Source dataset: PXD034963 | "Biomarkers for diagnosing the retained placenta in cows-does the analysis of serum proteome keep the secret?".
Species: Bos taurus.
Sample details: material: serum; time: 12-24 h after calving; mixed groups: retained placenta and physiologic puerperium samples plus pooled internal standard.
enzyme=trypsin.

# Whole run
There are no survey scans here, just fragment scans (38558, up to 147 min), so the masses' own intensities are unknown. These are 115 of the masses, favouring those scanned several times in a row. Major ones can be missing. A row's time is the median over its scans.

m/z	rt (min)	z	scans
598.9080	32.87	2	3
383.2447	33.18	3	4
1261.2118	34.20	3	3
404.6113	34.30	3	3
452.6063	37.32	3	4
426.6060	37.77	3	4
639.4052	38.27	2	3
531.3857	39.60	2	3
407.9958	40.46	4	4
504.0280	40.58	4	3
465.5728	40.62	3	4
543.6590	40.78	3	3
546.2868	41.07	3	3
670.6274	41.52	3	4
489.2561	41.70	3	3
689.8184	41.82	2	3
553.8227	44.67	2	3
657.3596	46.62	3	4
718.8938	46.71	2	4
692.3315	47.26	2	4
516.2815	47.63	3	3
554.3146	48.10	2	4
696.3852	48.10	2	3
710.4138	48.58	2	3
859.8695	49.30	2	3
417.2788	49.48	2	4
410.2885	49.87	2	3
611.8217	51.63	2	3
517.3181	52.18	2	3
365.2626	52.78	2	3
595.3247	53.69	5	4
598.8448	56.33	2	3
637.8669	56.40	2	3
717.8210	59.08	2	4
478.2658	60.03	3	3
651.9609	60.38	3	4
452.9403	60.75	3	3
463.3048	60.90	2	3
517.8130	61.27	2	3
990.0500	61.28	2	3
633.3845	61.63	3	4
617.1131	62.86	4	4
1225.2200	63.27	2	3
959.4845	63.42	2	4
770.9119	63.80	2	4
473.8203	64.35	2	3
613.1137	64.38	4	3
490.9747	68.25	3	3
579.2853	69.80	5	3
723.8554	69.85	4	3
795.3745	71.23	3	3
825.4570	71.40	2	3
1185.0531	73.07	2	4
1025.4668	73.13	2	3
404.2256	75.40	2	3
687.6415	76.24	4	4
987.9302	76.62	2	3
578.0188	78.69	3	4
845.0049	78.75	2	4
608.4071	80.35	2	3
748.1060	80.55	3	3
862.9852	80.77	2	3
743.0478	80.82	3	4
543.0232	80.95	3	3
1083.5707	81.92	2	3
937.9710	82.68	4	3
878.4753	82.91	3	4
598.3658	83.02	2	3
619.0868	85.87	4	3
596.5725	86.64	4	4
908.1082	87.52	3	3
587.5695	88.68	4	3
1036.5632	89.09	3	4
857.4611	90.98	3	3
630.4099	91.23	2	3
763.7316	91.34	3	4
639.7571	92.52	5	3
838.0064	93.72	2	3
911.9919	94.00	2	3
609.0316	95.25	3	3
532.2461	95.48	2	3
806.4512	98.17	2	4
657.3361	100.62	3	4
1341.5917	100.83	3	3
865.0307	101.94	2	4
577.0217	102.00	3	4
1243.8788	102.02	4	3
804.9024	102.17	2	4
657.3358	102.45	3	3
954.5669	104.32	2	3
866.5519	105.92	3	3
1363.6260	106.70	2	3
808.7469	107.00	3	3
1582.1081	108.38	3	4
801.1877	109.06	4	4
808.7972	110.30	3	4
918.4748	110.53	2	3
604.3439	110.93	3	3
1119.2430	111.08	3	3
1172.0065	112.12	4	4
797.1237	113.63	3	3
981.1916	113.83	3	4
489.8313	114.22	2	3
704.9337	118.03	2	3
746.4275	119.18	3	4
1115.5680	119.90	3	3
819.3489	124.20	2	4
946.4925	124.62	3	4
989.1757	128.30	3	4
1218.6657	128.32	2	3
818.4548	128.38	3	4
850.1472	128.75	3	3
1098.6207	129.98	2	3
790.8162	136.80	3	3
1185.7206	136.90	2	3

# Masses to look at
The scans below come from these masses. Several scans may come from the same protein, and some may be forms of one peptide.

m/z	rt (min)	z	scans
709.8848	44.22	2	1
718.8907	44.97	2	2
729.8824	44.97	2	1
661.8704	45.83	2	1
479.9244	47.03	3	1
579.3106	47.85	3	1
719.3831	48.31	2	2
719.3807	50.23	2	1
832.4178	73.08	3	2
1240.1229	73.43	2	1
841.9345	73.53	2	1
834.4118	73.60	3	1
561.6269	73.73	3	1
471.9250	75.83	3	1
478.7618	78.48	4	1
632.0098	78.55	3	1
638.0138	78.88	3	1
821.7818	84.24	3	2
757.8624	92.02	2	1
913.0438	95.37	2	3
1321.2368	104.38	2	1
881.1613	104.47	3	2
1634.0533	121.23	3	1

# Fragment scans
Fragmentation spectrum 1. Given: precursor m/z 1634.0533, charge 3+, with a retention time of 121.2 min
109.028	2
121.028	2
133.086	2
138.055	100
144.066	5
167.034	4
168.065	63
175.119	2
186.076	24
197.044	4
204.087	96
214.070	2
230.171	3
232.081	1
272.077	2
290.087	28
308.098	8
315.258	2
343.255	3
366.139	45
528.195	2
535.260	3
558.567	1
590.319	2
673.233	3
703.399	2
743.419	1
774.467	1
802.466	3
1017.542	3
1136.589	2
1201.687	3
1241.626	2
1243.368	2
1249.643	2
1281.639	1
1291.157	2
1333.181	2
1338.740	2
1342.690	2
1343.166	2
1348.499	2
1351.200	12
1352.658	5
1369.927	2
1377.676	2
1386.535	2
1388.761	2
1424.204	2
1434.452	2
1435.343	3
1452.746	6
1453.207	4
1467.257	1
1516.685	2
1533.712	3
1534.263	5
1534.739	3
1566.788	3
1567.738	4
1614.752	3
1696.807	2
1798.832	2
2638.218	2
Labelled peaks: y1 +R = 175.12, y4 +SWS = 535.26, y15 = 1696.81, b1 +[+229.1629]-L = 343.26, b3 +SC[+57.0215] = 590.32, b4 +L = 703.40, b5 +V = 802.47, b7 +TN = 1017.54, b9 +LA = 1201.69, b12 +SYD = 1566.79, a1 = 315.26, a5 = 774.47, ox HexNAc fragment = 138.06, ox HexNAc fragment = 144.07, ox HexNAc-2H2O = 168.07, ox HexNAc-H2O = 186.08, ox HexNAc = 204.09, ox NeuGc-H2O = 290.09, ox NeuGc = 308.10, ox HexHexNAc = 366.14, ox Hex2HexNAc = 528.20, Y0²⁺ = 1249.64, Y1²⁺ = 1351.20, Y1+Fuc²⁺ = 1424.20, Y2²⁺ = 1452.75, Y4²⁺ = 1614.75, intact tag = 230.17
Best candidate: [+229.1629]-LSC[+57.0215]LVTNLASYDGLN[+2399.8355]ISWSR at M+2
Match confidence: 90%
Close rivals: -

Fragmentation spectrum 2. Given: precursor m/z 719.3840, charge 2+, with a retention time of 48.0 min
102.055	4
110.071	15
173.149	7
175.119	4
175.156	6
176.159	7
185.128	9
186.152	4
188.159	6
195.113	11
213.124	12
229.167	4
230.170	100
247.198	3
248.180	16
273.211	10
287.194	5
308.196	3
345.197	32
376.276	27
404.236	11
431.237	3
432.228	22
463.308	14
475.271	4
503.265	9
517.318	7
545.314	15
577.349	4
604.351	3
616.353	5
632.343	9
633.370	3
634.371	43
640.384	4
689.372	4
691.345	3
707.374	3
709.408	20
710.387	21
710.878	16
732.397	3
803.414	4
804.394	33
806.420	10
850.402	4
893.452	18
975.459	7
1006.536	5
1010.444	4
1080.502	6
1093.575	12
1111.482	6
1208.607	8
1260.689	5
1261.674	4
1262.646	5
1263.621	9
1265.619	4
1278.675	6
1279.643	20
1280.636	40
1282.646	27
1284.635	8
Labelled peaks: y1 +K[+229.1629] = 376.28, y2 +S = 463.31, y3 +N = 577.35, y4 +G = 634.37, y6 +GD = 806.42, y7 +S = 893.45, y8 +L = 1006.54, y9 +S = 1093.58, b1 +[+229.1629]-N[+0.9840] = 345.20, b2 +S = 432.23, b3 +L = 545.31, b4 +S = 632.34, b5 +G = 689.37, b6 +D = 804.39, b8 +GN = 975.46, a2 = 404.24, a3 = 517.32, a4 = 604.35, intact tag = 230.17
Best candidate: [+229.1629]-N[+0.9840]SLSGDGNSK[+229.1629]
Match confidence: 99%
Close rivals: -

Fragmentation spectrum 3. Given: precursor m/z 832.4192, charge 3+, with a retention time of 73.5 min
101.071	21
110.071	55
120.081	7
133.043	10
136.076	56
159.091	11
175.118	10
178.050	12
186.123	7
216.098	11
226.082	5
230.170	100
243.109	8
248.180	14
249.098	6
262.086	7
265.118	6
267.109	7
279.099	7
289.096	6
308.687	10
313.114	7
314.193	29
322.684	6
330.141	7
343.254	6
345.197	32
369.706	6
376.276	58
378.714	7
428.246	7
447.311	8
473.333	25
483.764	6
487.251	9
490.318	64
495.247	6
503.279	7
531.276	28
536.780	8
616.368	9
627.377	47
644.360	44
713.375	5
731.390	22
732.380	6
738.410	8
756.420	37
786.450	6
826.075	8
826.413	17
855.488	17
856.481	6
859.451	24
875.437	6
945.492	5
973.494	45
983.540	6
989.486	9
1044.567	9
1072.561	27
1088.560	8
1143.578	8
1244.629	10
Labelled peaks: none
Best candidate: no confident match

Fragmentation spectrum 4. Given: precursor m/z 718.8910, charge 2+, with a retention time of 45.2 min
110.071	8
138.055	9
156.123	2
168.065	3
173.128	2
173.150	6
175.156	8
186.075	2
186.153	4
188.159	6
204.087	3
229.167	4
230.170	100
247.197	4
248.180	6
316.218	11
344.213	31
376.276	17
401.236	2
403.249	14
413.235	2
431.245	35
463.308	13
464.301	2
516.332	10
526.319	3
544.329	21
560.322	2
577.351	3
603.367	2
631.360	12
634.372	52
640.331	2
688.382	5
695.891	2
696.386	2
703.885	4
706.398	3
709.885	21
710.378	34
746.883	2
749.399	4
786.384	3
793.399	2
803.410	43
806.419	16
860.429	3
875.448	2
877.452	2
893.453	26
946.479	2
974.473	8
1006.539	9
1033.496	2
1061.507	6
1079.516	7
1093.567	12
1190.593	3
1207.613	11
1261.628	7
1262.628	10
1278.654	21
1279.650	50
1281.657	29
Compared with scan 2, the neutral mass is about 0.99 Da lighter. The peaks in common include scan 2's y1, y2, y3, y4, y6, y7, y8 and y9. Shifted by that mass: scan 2's b1 to 344.21, b2 to 431.25, b3 to 544.33, b4 to 631.36, b5 to 688.38.
Labelled peaks: y1 +K[+229.1629] = 376.28, y2 +S = 463.31, y3 +N = 577.35, y4 +G = 634.37, y5 +D = 749.40, y6 +G = 806.42, y7 +S = 893.45, y8 +L = 1006.54, y9 +S = 1093.57, b1 +[+229.1629]-N = 344.21, b2 +S = 431.25, b3 +L = 544.33, b4 +S = 631.36, b5 +G = 688.38, b6 +D = 803.41, b7 +G = 860.43, b8 +N = 974.47, b9 +S = 1061.51, y3-NH3 = 560.32, y7-H2O = 875.45, b2-H2O = 413.24, b3-H2O = 526.32, b6-NH3 = 786.38, a1 = 316.22, a2 = 403.25, a3 = 516.33, a4 = 603.37, a8 = 946.48, parent-H2O²⁺ = 709.89, parent-NH3²⁺ = 710.38, intact tag = 230.17
Best candidate: [+229.1629]-NSLSGDGNSK[+229.1629]
Match confidence: 99%
Close rivals: -

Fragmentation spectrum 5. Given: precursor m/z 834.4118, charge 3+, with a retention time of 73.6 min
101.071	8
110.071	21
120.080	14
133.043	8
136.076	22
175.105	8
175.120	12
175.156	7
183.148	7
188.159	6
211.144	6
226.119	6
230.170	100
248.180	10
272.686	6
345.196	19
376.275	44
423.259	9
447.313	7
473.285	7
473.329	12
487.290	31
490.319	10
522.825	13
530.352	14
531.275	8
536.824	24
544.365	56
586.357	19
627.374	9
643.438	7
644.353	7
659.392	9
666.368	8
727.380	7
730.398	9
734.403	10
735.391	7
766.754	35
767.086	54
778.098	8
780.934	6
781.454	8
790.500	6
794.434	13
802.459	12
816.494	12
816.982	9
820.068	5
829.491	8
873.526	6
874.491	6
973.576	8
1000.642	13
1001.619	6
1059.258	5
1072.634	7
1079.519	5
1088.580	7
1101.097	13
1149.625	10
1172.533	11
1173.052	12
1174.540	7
Labelled peaks: y1 +K[+229.1629] = 376.28, y2 +N = 490.32, y3 +H = 627.37, b1 +[+229.1629]-D = 345.20, b2 +W = 531.28, b3 +L = 644.35, y2-NH3 = 473.29, Imm-Q = 101.07, Imm-H = 110.07, Imm-C(cam) = 133.04, Imm-Y = 136.08, intact tag = 230.17
Best candidate: [+229.1629]-DWLSQNVYTC[+57.0215]QVEHNK[+229.1629], carrying a sodium ion in place of a proton (+21.982 Da) at an undetermined site
Match confidence: 35%
Close rivals: -

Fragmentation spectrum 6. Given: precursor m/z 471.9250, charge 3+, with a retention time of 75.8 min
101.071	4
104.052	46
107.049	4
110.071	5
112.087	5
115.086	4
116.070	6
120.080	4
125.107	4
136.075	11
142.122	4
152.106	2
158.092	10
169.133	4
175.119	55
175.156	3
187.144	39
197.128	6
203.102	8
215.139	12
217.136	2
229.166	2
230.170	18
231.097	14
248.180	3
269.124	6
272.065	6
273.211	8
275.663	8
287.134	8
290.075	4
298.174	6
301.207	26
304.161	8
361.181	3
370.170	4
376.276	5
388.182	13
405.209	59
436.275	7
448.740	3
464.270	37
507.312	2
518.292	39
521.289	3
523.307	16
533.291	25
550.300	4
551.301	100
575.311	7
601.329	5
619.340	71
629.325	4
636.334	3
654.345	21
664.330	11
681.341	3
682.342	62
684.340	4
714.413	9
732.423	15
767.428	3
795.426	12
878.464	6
Labelled peaks: y1 +R = 175.12, y2 +E = 304.16, y3 +T = 405.21, y4 +I = 518.29, y5 +T = 619.34, y6 +L = 732.42, b1 +[+229.1629]-A = 301.21, b2 +Y = 464.27, b3 +S = 551.30, b4 +M = 682.34, b5 +L = 795.43, y1-NH3 = 158.09, y2-NH3 = 287.13, y3-NH3 = 388.18, y5-H2O = 601.33, y6-H2O = 714.41, b3-H2O = 533.29, b4-H2O = 664.33, b6-H2O = 878.46, a1 = 273.21, a2 = 436.28, a3 = 523.31, a4 = 654.35, a5 = 767.43, LT-CO internal = 187.14, LT-H2O internal = 197.13, TE-CO internal = 203.10, LT internal = 215.14, TE internal = 231.10, Imm-M = 104.05, Imm-R-NH3 = 112.09, Imm-Y = 136.08, intact tag = 230.17
Best candidate: [+229.1629]-AYSMLTITER
Match confidence: 99%
Close rivals: -

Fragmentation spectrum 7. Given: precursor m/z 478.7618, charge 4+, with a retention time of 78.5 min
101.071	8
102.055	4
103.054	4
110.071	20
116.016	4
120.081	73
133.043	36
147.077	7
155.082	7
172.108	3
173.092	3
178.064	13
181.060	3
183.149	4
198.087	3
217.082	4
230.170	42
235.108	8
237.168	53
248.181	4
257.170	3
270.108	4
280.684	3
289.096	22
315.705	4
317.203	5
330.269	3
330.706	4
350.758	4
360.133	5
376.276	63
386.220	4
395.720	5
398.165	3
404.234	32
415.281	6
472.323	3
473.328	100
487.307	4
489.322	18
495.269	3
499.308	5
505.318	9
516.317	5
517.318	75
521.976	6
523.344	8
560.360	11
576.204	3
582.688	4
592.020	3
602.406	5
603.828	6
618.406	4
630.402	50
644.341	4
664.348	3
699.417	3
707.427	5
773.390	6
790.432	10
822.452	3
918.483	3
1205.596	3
Labelled peaks: y1 +K[+229.1629] = 376.28, y2 +P = 473.33, y2²⁺ = 237.17, y3 +S = 560.36, y3²⁺ = 280.68, y4 +F = 707.43, y5 +D = 822.45, b1 +[+229.1629]-S = 317.20, b2 +S = 404.23, b3 +L = 517.32, b4 +I = 630.40, b5 +C[+57.0215] = 790.43, b6 +Q = 918.48, b9 +ATD = 1205.60, b2-H2O = 386.22, b3-H2O = 499.31, a3 = 489.32, a4 = 602.41, AT-H2O internal = 155.08, AT internal = 173.09, TD internal = 217.08, FS internal = 235.11, C[+57.0215]Q internal = 289.10, C[+57.0215]QA internal = 360.13, Imm-Q = 101.07, Imm-F = 120.08, Imm-C(cam) = 133.04, intact tag = 230.17
Best candidate: [+229.1629]-SSLIC[+57.0215]QATDFSPK[+229.1629]
Match confidence: 99%
Close rivals: -

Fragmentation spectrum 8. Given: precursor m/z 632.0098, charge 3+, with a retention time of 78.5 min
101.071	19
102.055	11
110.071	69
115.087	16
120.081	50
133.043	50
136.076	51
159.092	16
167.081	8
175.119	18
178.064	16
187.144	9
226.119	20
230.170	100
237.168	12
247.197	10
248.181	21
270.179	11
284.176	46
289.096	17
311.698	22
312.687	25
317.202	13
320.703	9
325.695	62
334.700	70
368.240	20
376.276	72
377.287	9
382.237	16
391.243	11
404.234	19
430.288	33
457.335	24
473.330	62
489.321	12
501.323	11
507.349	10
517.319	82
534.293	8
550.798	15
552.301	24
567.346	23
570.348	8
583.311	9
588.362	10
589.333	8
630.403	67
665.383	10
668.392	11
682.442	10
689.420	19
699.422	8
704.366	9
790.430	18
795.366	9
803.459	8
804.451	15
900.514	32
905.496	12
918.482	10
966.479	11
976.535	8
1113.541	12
Compared with scan 7, this peptide measures about 18.01 Da lighter. Recurring here: that scan's b2, b3, b4, b5, b6, y1, y2 and y2²⁺. Moved by the same mass: that scan's y4 to 689.42, y5 to 804.45.
Labelled peaks: y1 +K[+229.1629] = 376.28, y2 +P = 473.33, y2²⁺ = 237.17, y4 +FS[-18.0106] = 689.42, y5 +D = 804.45, y6 +T = 905.50, y7 +A = 976.54, b1 +[+229.1629]-S = 317.20, b2 +S = 404.23, b3 +L = 517.32, b4 +I = 630.40, b5 +C[+57.0215] = 790.43, b6 +Q = 918.48, a3 = 489.32, Imm-Q = 101.07, Imm-F = 120.08, Imm-C(cam) = 133.04, intact tag = 230.17
Best candidate: [+229.1629]-SSLIC[+57.0215]QATDFS[-18.0106]PK[+229.1629]
Match confidence: 80%
Close rivals: [+229.1629]-SSLIC[+57.0215]QATD[-18.0106]FSPK[+229.1629] 5%
Same sequence; the site is what is uncertain.

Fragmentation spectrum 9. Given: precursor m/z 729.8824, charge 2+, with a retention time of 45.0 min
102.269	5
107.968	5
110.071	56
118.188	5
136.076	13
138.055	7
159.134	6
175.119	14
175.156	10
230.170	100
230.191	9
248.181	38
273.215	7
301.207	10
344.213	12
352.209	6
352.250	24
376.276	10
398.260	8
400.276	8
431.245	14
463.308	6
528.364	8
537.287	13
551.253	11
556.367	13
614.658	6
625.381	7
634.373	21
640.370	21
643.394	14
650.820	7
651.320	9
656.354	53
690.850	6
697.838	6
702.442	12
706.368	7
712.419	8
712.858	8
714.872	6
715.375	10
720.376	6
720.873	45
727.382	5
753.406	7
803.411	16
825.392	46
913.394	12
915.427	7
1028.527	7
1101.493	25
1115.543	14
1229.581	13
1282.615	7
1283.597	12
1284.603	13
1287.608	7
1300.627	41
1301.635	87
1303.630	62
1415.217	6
Relative to scan 4, this peptide measures about 21.98 Da heavier. Shared peaks include that scan's b1, b2, y1, y2 and y4. Shifted by that mass: that scan's b6 to 825.39, y7 to 915.43, y8 to 1028.53, y9 to 1115.54.
Labelled peaks: y1 +K[+229.1629] = 376.28, y2 +S = 463.31, y4 +GN = 634.37, y7 +SGD[+21.9819] = 915.43, y8 +L = 1028.53, y9 +S = 1115.54, b1 +[+229.1629]-N = 344.21, b2 +S = 431.25, b6 = 825.39, parent-H2O²⁺ = 720.87, intact tag = 230.17
Best candidate: [+229.1629]-NSLSGDGNSK[+229.1629] with a sodium ion in place of a proton (+21.982 Da) (unlocalised)
Match confidence: 90%
Close rivals: -

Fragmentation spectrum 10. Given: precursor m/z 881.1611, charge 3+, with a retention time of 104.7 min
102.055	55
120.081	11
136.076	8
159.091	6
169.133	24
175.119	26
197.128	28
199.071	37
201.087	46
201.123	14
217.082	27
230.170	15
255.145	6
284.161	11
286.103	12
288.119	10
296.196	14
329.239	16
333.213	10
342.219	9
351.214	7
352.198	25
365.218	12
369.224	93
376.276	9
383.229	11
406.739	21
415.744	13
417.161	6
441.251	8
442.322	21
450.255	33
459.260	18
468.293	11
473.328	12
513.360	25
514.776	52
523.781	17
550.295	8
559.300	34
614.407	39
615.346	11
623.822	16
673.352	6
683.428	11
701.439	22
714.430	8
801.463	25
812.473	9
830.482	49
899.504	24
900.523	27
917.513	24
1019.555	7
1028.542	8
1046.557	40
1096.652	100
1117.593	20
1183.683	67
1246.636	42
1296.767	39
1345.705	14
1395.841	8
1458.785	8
Labelled peaks: y1 +R = 175.12, y3 +PP = 369.22, y4 +V = 468.29, y6 +VF = 714.43, y7 +S = 801.46, y8 +V = 900.52, y10 +PV = 1096.65, y11 +S = 1183.68, y12 +L = 1296.77, y13 +V = 1395.84, b1 +[+229.1629]-V = 329.24, b2 +I = 442.32, b3 +A = 513.36, b4 +T = 614.41, b5 +S = 701.44, b6 +E = 830.48, b7 +S = 917.51, b8 +E = 1046.56, b9 +A = 1117.59, b10 +E = 1246.64, b11 +V = 1345.71, b12 +L = 1458.79, y2-NH3 = 255.15, y3-H2O = 351.21, y3-NH3 = 352.20, b5-H2O = 683.43, b6-H2O = 812.47, b7-H2O = 899.50, b8-H2O = 1028.54, PV-CO internal = 169.13, PV internal = 197.13, SE-H2O internal = 199.07, EA internal = 201.09, LS internal = 201.12, SE internal = 217.08, SPV internal = 284.16, SEA internal = 288.12, PVV internal = 296.20, SPVV internal = 383.23, ESEA internal = 417.16, FVPP internal = 441.25, Imm-E = 102.06, Imm-F = 120.08, intact tag = 230.17
Best candidate: [+229.1629]-VIATSESEAEVLSPVVSVFVPPR
Match confidence: 99%
Close rivals: -

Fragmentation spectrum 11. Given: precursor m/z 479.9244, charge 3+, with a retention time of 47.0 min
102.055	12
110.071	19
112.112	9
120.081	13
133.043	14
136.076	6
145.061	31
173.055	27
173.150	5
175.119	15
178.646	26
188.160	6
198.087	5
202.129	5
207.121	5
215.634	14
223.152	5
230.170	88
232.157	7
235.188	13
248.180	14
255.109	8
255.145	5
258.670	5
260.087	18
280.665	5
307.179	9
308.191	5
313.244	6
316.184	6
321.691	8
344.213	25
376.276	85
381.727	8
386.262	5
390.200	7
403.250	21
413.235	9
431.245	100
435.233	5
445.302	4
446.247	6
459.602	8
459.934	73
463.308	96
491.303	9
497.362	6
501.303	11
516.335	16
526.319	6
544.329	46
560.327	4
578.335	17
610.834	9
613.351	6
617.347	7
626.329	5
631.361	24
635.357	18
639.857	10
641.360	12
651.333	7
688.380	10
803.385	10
Compared with scan 4, the neutral mass is about 0.98 Da heavier. Recurring here: that scan's b1, b2, b3, b4, b5, y1 and y2. Shifted by that mass: that scan's y3 to 578.34, y4 to 635.36.
Labelled peaks: y1 +K[+229.1629] = 376.28, y2 +S = 463.31, y2²⁺ = 232.16, y3 +N[+0.9840] = 578.34, y4 +G = 635.36, b1 +[+229.1629]-N = 344.21, b2 +S = 431.25, b3 +L = 544.33, b4 +S = 631.36, b5 +G = 688.38, y2-H2O = 445.30, y2-H2O²⁺ = 223.15, y3-H2O = 560.33, y3-H2O²⁺ = 280.67, y4-H2O = 617.35, b2-H2O = 413.24, b3-H2O = 526.32, b4-H2O = 613.35, a2 = 403.25, a3 = 516.34, SG internal = 145.06, GD internal = 173.06, SGD internal = 260.09, intact tag = 230.17
Best candidate: [+229.1629]-NSLSGDGN[+0.9840]SK[+229.1629]
Match confidence: 99%
Close rivals: -

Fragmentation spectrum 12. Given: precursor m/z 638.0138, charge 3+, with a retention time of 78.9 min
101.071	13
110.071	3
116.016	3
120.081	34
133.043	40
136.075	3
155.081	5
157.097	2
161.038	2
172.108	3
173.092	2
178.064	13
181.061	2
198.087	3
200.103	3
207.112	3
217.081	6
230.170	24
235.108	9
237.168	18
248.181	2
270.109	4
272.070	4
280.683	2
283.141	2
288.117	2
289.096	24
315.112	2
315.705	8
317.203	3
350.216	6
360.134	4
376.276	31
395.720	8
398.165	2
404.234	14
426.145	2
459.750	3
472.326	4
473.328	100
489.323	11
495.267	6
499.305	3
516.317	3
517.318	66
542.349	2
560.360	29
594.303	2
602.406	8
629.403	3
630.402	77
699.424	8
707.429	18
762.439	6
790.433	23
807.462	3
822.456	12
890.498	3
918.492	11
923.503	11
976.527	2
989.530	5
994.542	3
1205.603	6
The same neutral mass as scan 7, at another charge and at about the same time. Recurring here: scan 7's b9, y1, y2, y2²⁺, y3, y3²⁺, y4 and y5.
Labelled peaks: y1 +K[+229.1629] = 376.28, y2 +P = 473.33, y2²⁺ = 237.17, y3 +S = 560.36, y3²⁺ = 280.68, y4 +F = 707.43, y5 +D = 822.46, y6 +T = 923.50, y7 +A = 994.54, b1 +[+229.1629]-S = 317.20, b2 +S = 404.23, b3 +L = 517.32, b4 +I = 630.40, b5 +C[+57.0215] = 790.43, b6 +Q = 918.49, b7 +A = 989.53, b9 +TD = 1205.60, y3-H2O = 542.35, y7-H2O = 976.53, b3-H2O = 499.31, a3 = 489.32, a4 = 602.41, a5 = 762.44, a6 = 890.50, AT-H2O internal = 155.08, QA-CO internal = 172.11, AT internal = 173.09, QA internal = 200.10, FS-CO internal = 207.11, TD internal = 217.08, FS internal = 235.11, ATD-H2O internal = 270.11, ATD internal = 288.12, C[+57.0215]Q internal = 289.10, C[+57.0215]QA internal = 360.13, Imm-Q = 101.07, Imm-F = 120.08, Imm-C(cam) = 133.04, intact tag = 230.17
Best candidate: [+229.1629]-SSLIC[+57.0215]QATDFSPK[+229.1629]
Match confidence: 99%
Close rivals: -

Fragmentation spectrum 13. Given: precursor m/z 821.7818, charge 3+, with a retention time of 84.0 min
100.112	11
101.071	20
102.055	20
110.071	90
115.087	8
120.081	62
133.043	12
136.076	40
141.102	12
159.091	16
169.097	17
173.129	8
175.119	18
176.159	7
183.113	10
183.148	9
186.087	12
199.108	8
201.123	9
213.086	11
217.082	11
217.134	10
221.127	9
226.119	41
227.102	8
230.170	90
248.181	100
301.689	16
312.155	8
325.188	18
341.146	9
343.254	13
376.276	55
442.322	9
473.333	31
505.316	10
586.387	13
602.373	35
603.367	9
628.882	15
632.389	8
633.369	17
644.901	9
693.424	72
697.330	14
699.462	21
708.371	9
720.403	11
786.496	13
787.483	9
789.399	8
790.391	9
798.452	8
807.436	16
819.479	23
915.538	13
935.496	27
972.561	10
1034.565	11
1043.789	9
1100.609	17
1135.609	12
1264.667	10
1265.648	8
Labelled peaks: y1 +R = 175.12, y5 = 633.37, y6 +S = 720.40, y7 +S = 807.44, y8 +Q = 935.50, y9 +V = 1034.57, y10 +T = 1135.61, y11 +E = 1264.67, b1 +[+229.1629]-I = 343.25, b2 +V = 442.32, b5 +SGI = 699.46, b6 +S = 786.50, b7 +E = 915.54, b8 +G = 972.56, b9 +Q = 1100.61, Imm-Q = 101.07, Imm-E = 102.06, Imm-F = 120.08, intact tag = 230.17
Best candidate: [+229.1629]-IVSGISEGQVETVQSSPITFR
Match confidence: 99%
Close rivals: -

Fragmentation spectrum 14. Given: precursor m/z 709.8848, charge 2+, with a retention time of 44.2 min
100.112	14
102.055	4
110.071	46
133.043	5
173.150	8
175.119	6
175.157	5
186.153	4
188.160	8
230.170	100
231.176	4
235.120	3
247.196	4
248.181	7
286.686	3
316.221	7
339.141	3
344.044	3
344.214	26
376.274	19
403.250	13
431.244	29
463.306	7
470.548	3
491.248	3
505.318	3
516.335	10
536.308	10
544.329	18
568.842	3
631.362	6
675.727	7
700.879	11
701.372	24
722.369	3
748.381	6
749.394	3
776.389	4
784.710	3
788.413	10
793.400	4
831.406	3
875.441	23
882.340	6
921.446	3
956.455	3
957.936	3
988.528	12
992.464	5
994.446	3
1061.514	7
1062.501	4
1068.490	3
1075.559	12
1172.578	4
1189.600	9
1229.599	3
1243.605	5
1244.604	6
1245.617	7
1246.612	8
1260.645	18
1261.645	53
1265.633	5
Compared with scan 4, the neutral mass is about 18.01 Da lighter. Recurring here: scan 4's b1, b2, b3, b4, y1 and y2. Moved by the same mass: that scan's b8 to 956.46, y6 to 788.41, y7 to 875.44, y8 to 988.53, y9 to 1075.56.
Labelled peaks: y1 +K[+229.1629] = 376.27, y2 +S = 463.31, y6 = 788.41, y7 +S = 875.44, y8 +L = 988.53, y9 +S = 1075.56, b1 +[+229.1629]-N = 344.21, b2 +S = 431.24, b3 +L = 544.33, b4 +S = 631.36, b8 = 956.46, a1 = 316.22, a2 = 403.25, a3 = 516.34, parent-H2O²⁺ = 700.88, parent-NH3²⁺ = 701.37, intact tag = 230.17
Best candidate: [+229.1629]-NSLSGD[-18.0106]GNSK[+229.1629]
Match confidence: 75%
Close rivals: -

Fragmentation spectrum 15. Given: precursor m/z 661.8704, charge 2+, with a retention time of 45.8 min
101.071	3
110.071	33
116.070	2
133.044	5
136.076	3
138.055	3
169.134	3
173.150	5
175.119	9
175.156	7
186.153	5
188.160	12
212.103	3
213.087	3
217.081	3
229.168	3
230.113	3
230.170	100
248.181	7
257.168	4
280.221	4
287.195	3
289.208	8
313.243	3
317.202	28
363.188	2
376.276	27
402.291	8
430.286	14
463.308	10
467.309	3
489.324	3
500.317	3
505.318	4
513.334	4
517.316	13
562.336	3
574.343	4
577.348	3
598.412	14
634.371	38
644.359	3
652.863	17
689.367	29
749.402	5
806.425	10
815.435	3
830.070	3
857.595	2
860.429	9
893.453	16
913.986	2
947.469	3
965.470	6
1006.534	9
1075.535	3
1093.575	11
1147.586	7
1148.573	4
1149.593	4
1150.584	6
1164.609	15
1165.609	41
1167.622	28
Against scan 4, the neutral mass is about 114.04 Da lighter. Recurring here: that scan's y1, y2, y3, y4, y5, y6, y7 and y8. Moved by the same mass: scan 4's b2 to 317.20 (b1 here), b3 to 430.29 (b2 here), b4 to 517.32 (b3 here), b5 to 574.34 (b4 here), b6 to 689.37 (b5 here).
Labelled peaks: y1 +K[+229.1629] = 376.28, y2 +S = 463.31, y3 +N = 577.35, y4 +G = 634.37, y5 +D = 749.40, y6 +G = 806.43, y7 +S = 893.45, y8 +L = 1006.53, b1 +[+229.1629]-S = 317.20, b2 +L = 430.29, b3 +S = 517.32, b4 +G = 574.34, b5 +D = 689.37, b7 +GN = 860.43, b8 +S = 947.47, a1 = 289.21, a2 = 402.29, a3 = 489.32, parent-H2O²⁺ = 652.86, intact tag = 230.17
Best candidate: [+229.1629]-SLSGDGNSK[+229.1629]
Match confidence: 99%
Close rivals: -

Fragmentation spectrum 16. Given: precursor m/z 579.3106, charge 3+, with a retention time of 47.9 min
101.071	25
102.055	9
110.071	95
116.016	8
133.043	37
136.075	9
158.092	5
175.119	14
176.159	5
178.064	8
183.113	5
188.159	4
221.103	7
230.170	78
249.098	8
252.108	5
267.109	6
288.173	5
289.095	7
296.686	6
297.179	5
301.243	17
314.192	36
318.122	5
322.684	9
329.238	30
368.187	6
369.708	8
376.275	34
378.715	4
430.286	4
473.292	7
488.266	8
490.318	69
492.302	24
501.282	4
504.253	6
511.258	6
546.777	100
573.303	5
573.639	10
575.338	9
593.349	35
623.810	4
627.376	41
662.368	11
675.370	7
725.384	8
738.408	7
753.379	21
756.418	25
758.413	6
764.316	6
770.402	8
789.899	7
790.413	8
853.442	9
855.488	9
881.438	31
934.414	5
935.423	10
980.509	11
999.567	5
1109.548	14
Labelled peaks: y1 +K[+229.1629] = 376.28, y2 +N = 490.32, y3 +H = 627.38, y3²⁺ = 314.19, y4 +E = 756.42, y4²⁺ = 378.72, y5 +V = 855.49, b1 +[+229.1629]-V = 329.24, b2 +Y = 492.30, b3 +T = 593.35, b4 +C[+57.0215] = 753.38, b5 +Q = 881.44, b6 +V = 980.51, b7 +E = 1109.55, b8²⁺ +H = 623.81, y2-NH3 = 473.29, y4-H2O = 738.41, y4-H2O²⁺ = 369.71, b3-H2O = 575.34, a1 = 301.24, a4 = 725.38, a5 = 853.44, parent-H2O³⁺ = 573.30, parent-NH3³⁺ = 573.64, EH-H2O internal = 249.10, HN internal = 252.11, EH internal = 267.11, C[+57.0215]Q internal = 289.10, Imm-Q = 101.07, Imm-E = 102.06, Imm-H = 110.07, Imm-C(cam) = 133.04, Imm-Y = 136.08, intact tag = 230.17
Best candidate: [+229.1629]-VYTC[+57.0215]QVEHNK[+229.1629]
Match confidence: 99%
Close rivals: -

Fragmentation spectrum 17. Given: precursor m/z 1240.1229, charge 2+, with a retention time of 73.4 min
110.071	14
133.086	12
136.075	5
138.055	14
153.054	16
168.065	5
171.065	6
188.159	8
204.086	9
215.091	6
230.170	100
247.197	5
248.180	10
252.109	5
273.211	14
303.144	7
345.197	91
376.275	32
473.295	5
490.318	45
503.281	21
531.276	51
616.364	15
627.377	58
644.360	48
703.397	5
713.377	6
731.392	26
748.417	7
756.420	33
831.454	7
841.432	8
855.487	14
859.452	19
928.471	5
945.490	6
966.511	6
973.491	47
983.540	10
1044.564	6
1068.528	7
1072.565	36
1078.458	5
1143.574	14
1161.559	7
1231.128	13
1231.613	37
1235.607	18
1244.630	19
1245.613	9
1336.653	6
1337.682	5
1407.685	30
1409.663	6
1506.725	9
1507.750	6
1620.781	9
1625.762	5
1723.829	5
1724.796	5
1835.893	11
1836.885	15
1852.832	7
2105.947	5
Relative to scan 16, the neutral mass is about 743.32 Da heavier. Recurring here: scan 16's y1, y2, y3, y4 and y5. Shifted by that mass: scan 16's b1 to 1072.57 (b7 here), b6 to 1723.83 (b12 here).
Labelled peaks: y1 +K[+229.1629] = 376.28, y2 +N = 490.32, y3 +H = 627.38, y4 +E = 756.42, y5 +V = 855.49, y6 +Q = 983.54, y7 +C[+57.0215] = 1143.57, y8 +T = 1244.63, y9 +Y = 1407.69, y11 +NV = 1620.78, y13 +SQ = 1835.89, b1 +[+229.1629]-D = 345.20, b2 +W = 531.28, b3 +L = 644.36, b4 +S = 731.39, b5 +Q = 859.45, b6 +N = 973.49, b7 +V = 1072.57, b12 = 1723.83, y2-NH3 = 473.30, y6-NH3 = 966.51, b4-H2O = 713.38, b5-H2O = 841.43, a2 = 503.28, a3 = 616.36, a4 = 703.40, a5 = 831.45, a7 = 1044.56, parent-H2O²⁺ = 1231.13, parent-NH3²⁺ = 1231.61, HN internal = 252.11, Imm-H = 110.07, Imm-Y = 136.08, intact tag = 230.17, y13 M+1 = 1836.89
Best candidate: [+229.1629]-DWLSQNVYTC[+57.0215]QVEHNK[+229.1629]
Match confidence: 99%
Close rivals: -

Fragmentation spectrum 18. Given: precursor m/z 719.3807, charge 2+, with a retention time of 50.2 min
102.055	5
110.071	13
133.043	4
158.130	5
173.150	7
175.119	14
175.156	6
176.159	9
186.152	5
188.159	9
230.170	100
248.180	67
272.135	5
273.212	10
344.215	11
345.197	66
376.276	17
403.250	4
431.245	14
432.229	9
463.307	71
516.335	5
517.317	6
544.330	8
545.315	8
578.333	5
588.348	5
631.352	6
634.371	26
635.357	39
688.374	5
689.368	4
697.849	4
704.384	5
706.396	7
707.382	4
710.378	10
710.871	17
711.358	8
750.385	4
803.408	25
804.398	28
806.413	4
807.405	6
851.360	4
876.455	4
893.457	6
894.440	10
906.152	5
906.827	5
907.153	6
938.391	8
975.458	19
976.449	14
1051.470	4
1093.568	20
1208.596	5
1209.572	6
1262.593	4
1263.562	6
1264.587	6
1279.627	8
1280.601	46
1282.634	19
Same neutral mass as scan 11, at another charge, but 3 min later. The peaks in common include scan 11's b2, b3, b4, b5, y1, y2, y3 and y4.
Labelled peaks: y1 +K[+229.1629] = 376.28, y2 +S = 463.31, y3 +N[+0.9840] = 578.33, y4 +G = 635.36, y5 +D = 750.39, y6 +G = 807.41, y7 +S = 894.44, b1 +[+229.1629]-N = 344.22, b2 +S = 431.25, b3 +L = 544.33, b4 +S = 631.35, b5 +G = 688.37, b6 +D = 803.41, b8 +GN[+0.9840] = 975.46, a2 = 403.25, a3 = 516.34, parent-H2O²⁺ = 710.38, parent-NH3²⁺ = 710.87, intact tag = 230.17
Best candidate: [+229.1629]-NSLSGDGN[+0.9840]SK[+229.1629]
Match confidence: 90%
Close rivals: [+229.1629]-N[+0.9840]SLSGDGNSK[+229.1629] 5%
Same sequence; the site is what is uncertain.

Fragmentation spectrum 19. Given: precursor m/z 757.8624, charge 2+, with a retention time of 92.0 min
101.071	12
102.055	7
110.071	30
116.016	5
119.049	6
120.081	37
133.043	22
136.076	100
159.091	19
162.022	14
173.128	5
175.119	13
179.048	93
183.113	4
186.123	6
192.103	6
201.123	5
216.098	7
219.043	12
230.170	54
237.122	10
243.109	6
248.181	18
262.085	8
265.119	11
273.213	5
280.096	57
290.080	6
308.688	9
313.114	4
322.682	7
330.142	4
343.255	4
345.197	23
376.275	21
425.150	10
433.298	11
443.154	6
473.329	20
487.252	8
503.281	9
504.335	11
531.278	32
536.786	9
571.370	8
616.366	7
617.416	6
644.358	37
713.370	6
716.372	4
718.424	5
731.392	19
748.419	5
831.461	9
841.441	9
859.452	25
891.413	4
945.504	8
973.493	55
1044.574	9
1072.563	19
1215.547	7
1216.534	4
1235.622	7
Against scan 17, this peptide measures about 964.52 Da lighter. The peaks in common include scan 17's b1, b2, b3, b4, b5, b6 and b7. Shifted by that mass: that scan's y7 to 179.05 (y1 here), y9 to 443.15 (y3 here).
Labelled peaks: y1 +C[+57.0215] = 179.05, y2 +T = 280.10, y3 +Y = 443.15, b1 +[+229.1629]-D = 345.20, b2 +W = 531.28, b3 +L = 644.36, b4 +S = 731.39, b5 +Q = 859.45, b6 +N = 973.49, b7 +V = 1072.56, b8 +Y = 1235.62, y2-H2O = 262.09, y3-H2O = 425.15, b5-H2O = 841.44, a2 = 503.28, a3 = 616.37, a5 = 831.46, a6 = 945.50, LS-CO internal = 173.13, LS-H2O internal = 183.11, LS internal = 201.12, SQ internal = 216.10, YT-CO internal = 237.12, QN internal = 243.11, YT internal = 265.12, SQN internal = 330.14, Imm-Q = 101.07, Imm-C(cam) = 133.04, Imm-Y = 136.08, Imm-W = 159.09, intact tag = 230.17
Best candidate: [+229.1629]-DWLSQNVYTC[+57.0215]
Match confidence: 99%
Close rivals: -

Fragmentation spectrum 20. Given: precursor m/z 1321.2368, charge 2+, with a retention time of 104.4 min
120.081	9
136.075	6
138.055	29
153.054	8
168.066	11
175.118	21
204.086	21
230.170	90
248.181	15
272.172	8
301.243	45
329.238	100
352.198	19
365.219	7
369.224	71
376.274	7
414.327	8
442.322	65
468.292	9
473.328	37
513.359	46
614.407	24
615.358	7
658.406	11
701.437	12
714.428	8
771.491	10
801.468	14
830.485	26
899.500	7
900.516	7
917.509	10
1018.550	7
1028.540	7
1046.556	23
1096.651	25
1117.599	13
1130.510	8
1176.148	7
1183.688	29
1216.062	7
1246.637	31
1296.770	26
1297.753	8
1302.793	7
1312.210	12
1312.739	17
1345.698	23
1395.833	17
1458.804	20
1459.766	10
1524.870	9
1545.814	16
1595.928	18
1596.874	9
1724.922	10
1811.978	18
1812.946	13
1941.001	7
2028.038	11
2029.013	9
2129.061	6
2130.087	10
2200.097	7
Same neutral mass as scan 10, in a different charge state and at about the same time. Recurring here: scan 10's y4, y6, y7, y8, y10, y11, y12 and y13.
Labelled peaks: y1 +R = 175.12, y2 +P = 272.17, y3 +P = 369.22, y4 +V = 468.29, y5 +F = 615.36, y6 +V = 714.43, y7 +S = 801.47, y8 +V = 900.52, y10 +PV = 1096.65, y11 +S = 1183.69, y12 +L = 1296.77, y13 +V = 1395.83, y14 +E = 1524.87, y15 +A = 1595.93, y17 +SE = 1811.98, y18 +E = 1941.00, y19 +S = 2028.04, b1 +[+229.1629]-V = 329.24, b2 +I = 442.32, b3 +A = 513.36, b4 +T = 614.41, b5 +S = 701.44, b6 +E = 830.49, b7 +S = 917.51, b8 +E = 1046.56, b9 +A = 1117.60, b10 +E = 1246.64, b11 +V = 1345.70, b12 +L = 1458.80, b13 +S = 1545.81, y3-NH3 = 352.20, b7-H2O = 899.50, b8-H2O = 1028.54, a1 = 301.24, a2 = 414.33, parent-H2O²⁺ = 1312.21, parent-NH3²⁺ = 1312.74, Imm-F = 120.08, intact tag = 230.17
Best candidate: [+229.1629]-VIATSESEAEVLSPVVSVFVPPR
Match confidence: 99%
Close rivals: -

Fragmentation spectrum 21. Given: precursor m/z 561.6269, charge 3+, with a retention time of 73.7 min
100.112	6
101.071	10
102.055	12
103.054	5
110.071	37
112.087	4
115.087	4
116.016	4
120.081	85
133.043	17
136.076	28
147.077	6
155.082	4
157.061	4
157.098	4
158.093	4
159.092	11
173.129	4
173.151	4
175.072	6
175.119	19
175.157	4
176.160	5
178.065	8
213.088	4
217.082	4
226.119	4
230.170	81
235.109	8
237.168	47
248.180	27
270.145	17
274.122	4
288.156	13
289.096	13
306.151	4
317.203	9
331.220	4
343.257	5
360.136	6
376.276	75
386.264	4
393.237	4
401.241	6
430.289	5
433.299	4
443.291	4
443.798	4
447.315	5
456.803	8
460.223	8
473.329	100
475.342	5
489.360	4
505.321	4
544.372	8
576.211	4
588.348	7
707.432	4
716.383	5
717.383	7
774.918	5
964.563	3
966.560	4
Compared with scan 7, this peptide measures about 229.16 Da lighter. The peaks in common include scan 7's y1, y2, y2²⁺ and y4. Moved by the same mass: scan 7's b2 to 175.07, b3 to 288.16, b4 to 401.24.
Labelled peaks: y1 +K[+229.1629] = 376.28, y2 +P = 473.33, y2²⁺ = 237.17, y4 +FS = 707.43, b2 +SS = 175.07, b3 +L = 288.16, b4 +I = 401.24, b2-H2O = 157.06, b3-H2O = 270.15, a2 = 147.08, TD internal = 217.08, FS internal = 235.11, IC[+57.0215] internal = 274.12, C[+57.0215]Q internal = 289.10, C[+57.0215]QA internal = 360.14, Imm-Q = 101.07, Imm-F = 120.08, Imm-C(cam) = 133.04, intact tag = 230.17
Best candidate: SSLIC[+57.0215]QATDFSPK[+229.1629]
Match confidence: 99%
Close rivals: -

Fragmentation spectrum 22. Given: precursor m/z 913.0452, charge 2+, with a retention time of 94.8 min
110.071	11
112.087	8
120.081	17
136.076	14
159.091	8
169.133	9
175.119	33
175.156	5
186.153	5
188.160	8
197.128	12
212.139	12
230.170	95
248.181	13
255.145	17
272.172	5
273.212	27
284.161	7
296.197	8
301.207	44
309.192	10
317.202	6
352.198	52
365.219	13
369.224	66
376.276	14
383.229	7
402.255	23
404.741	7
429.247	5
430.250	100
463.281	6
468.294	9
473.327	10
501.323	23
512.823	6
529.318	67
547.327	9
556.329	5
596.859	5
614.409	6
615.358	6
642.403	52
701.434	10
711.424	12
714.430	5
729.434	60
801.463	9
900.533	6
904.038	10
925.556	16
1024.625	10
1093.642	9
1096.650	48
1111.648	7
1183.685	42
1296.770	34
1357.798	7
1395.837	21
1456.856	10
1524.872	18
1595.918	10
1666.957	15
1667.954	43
Compared with scan 20, this peptide measures about 816.38 Da lighter. Shared peaks include scan 20's y6, y7, y8, y10, y11, y12, y13 and y14. Moved by the same mass: scan 20's b9 to 301.21 (b1 here), b10 to 430.25 (b2 here), b11 to 529.32 (b3 here), b13 to 729.43 (b5 here).
Labelled peaks: y1 +R = 175.12, y2 +P = 272.17, y3 +P = 369.22, y4 +V = 468.29, y5 +F = 615.36, y6 +V = 714.43, y7 +S = 801.46, y8 +V = 900.53, y10 +PV = 1096.65, y11 +S = 1183.69, y12 +L = 1296.77, y13 +V = 1395.84, y14 +E = 1524.87, b1 +[+229.1629]-A = 301.21, b2 +E = 430.25, b3 +V = 529.32, b4 +L = 642.40, b5 +S = 729.43, b7 +PV = 925.56, b8 +V = 1024.63, b9 +S = 1111.65, b11 +VF = 1357.80, b12 +V = 1456.86, y2-NH3 = 255.15, y3-NH3 = 352.20, b5-H2O = 711.42, b9-H2O = 1093.64, a1 = 273.21, a2 = 402.26, a3 = 501.32, a4 = 614.41, parent-H2O²⁺ = 904.04, PV-CO internal = 169.13, PV internal = 197.13, SPV internal = 284.16, PVV internal = 296.20, SPVV internal = 383.23, Imm-R-NH3 = 112.09, Imm-F = 120.08, intact tag = 230.17
Best candidate: [+229.1629]-AEVLSPVVSVFVPPR
Match confidence: 99%
Close rivals: -

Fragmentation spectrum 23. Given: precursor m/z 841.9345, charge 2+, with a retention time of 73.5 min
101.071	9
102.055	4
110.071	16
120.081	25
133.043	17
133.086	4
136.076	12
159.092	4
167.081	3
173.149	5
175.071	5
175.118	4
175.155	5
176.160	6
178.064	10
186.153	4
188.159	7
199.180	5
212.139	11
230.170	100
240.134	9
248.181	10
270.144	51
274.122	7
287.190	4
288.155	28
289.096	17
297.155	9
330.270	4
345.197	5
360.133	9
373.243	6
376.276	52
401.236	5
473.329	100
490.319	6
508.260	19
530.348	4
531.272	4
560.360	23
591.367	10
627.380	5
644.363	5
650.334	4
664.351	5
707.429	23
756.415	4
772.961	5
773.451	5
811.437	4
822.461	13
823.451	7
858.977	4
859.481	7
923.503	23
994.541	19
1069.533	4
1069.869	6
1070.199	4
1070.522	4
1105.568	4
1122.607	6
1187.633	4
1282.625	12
Same neutral mass as scan 21, at another charge and at about the same time. The peaks in common include that scan's b2, b3, b4, y1, y2 and y4.
Labelled peaks: y1 +K[+229.1629] = 376.28, y2 +P = 473.33, y3 +S = 560.36, y4 +F = 707.43, y5 +D = 822.46, y6 +T = 923.50, y7 +A = 994.54, y8 +Q = 1122.61, y9 +C[+57.0215] = 1282.63, b2 +SS = 175.07, b3 +L = 288.16, b4 +I = 401.24, y8-NH3 = 1105.57, b3-H2O = 270.14, a4 = 373.24, IC[+57.0215] internal = 274.12, C[+57.0215]Q internal = 289.10, C[+57.0215]QA internal = 360.13, Imm-Q = 101.07, Imm-F = 120.08, Imm-C(cam) = 133.04, intact tag = 230.17
Best candidate: SSLIC[+57.0215]QATDFSPK[+229.1629]
Match confidence: 99%
Close rivals: -

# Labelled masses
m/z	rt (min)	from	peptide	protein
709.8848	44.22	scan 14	[+229.1629]-NSLSGD[-18.0106]GNSK[+229.1629] (uncertain)	Ig mu chain C region (A0A3Q1M032), if the peptide is right
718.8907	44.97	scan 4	[+229.1629]-NSLSGDGNSK[+229.1629]	Ig mu chain C region (A0A3Q1M032)
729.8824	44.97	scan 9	[+229.1629]-NSLSGDGNSK[+229.1629] + a sodium ion in place of a proton (+21.982 Da) (site open)	Ig mu chain C region (A0A3Q1M032)
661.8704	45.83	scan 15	[+229.1629]-SLSGDGNSK[+229.1629]	Ig mu chain C region (A0A3Q1M032)
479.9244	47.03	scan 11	[+229.1629]-NSLSGDGN[+0.9840]SK[+229.1629]	Ig mu chain C region (A0A3Q1M032)
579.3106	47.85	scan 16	[+229.1629]-VYTC[+57.0215]QVEHNK[+229.1629]	Ig mu chain C region (A0A3Q1M032)
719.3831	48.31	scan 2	[+229.1629]-N[+0.9840]SLSGDGNSK[+229.1629]	Ig mu chain C region (A0A3Q1M032)
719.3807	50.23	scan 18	[+229.1629]-NSLSGDGN[+0.9840]SK[+229.1629] (site uncertain)	Ig mu chain C region (A0A3Q1M032)
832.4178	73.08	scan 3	unassigned	-
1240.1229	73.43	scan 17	[+229.1629]-DWLSQNVYTC[+57.0215]QVEHNK[+229.1629]	Ig mu chain C region (A0A3Q1M032)
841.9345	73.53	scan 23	SSLIC[+57.0215]QATDFSPK[+229.1629]	Ig mu chain C region (A0A3Q1M032)
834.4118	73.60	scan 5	[+229.1629]-DWLSQNVYTC[+57.0215]QVEHNK[+229.1629] with a sodium ion in place of a proton (+21.982 Da); the site is not settled (only a guess)	Ig mu chain C region (A0A3Q1M032), if the peptide is right
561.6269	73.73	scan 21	SSLIC[+57.0215]QATDFSPK[+229.1629]	Ig mu chain C region (A0A3Q1M032)
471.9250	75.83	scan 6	[+229.1629]-AYSMLTITER	Ig mu chain C region (A0A3Q1M032)
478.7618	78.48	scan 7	[+229.1629]-SSLIC[+57.0215]QATDFSPK[+229.1629]	Ig mu chain C region (A0A3Q1M032)
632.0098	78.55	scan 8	[+229.1629]-SSLIC[+57.0215]QATDFS[-18.0106]PK[+229.1629] (site uncertain)	Ig mu chain C region (A0A3Q1M032)
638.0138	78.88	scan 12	[+229.1629]-SSLIC[+57.0215]QATDFSPK[+229.1629]	Ig mu chain C region (A0A3Q1M032)
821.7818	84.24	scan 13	[+229.1629]-IVSGISEGQVETVQSSPITFR	Ig mu chain C region (A0A3Q1M032)
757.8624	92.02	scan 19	[+229.1629]-DWLSQNVYTC[+57.0215]	Ig mu chain C region (A0A3Q1M032)
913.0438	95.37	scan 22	[+229.1629]-AEVLSPVVSVFVPPR	Ig mu chain C region (A0A3Q1M032)
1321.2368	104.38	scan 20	[+229.1629]-VIATSESEAEVLSPVVSVFVPPR	Ig mu chain C region (A0A3Q1M032)
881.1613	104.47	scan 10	[+229.1629]-VIATSESEAEVLSPVVSVFVPPR	Ig mu chain C region (A0A3Q1M032)
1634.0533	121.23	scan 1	[+229.1629]-LSC[+57.0215]LVTNLASYDGLN[+2399.8355]ISWSR at M+2	Ig mu chain C region (A0A3Q1M032)

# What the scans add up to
- Scans 1, 2, 4, 6, 7, 8, 9, 10, 11, 12, 13, 15, 16, 17, 18, 19, 20, 21, 22 and 23: 11 peptides of Ig mu chain C region (A0A3Q1M032). These scans cover residues 150-195, 208-254 and 293-312 of its 503 residues. Scans 5 and 14 may belong here too.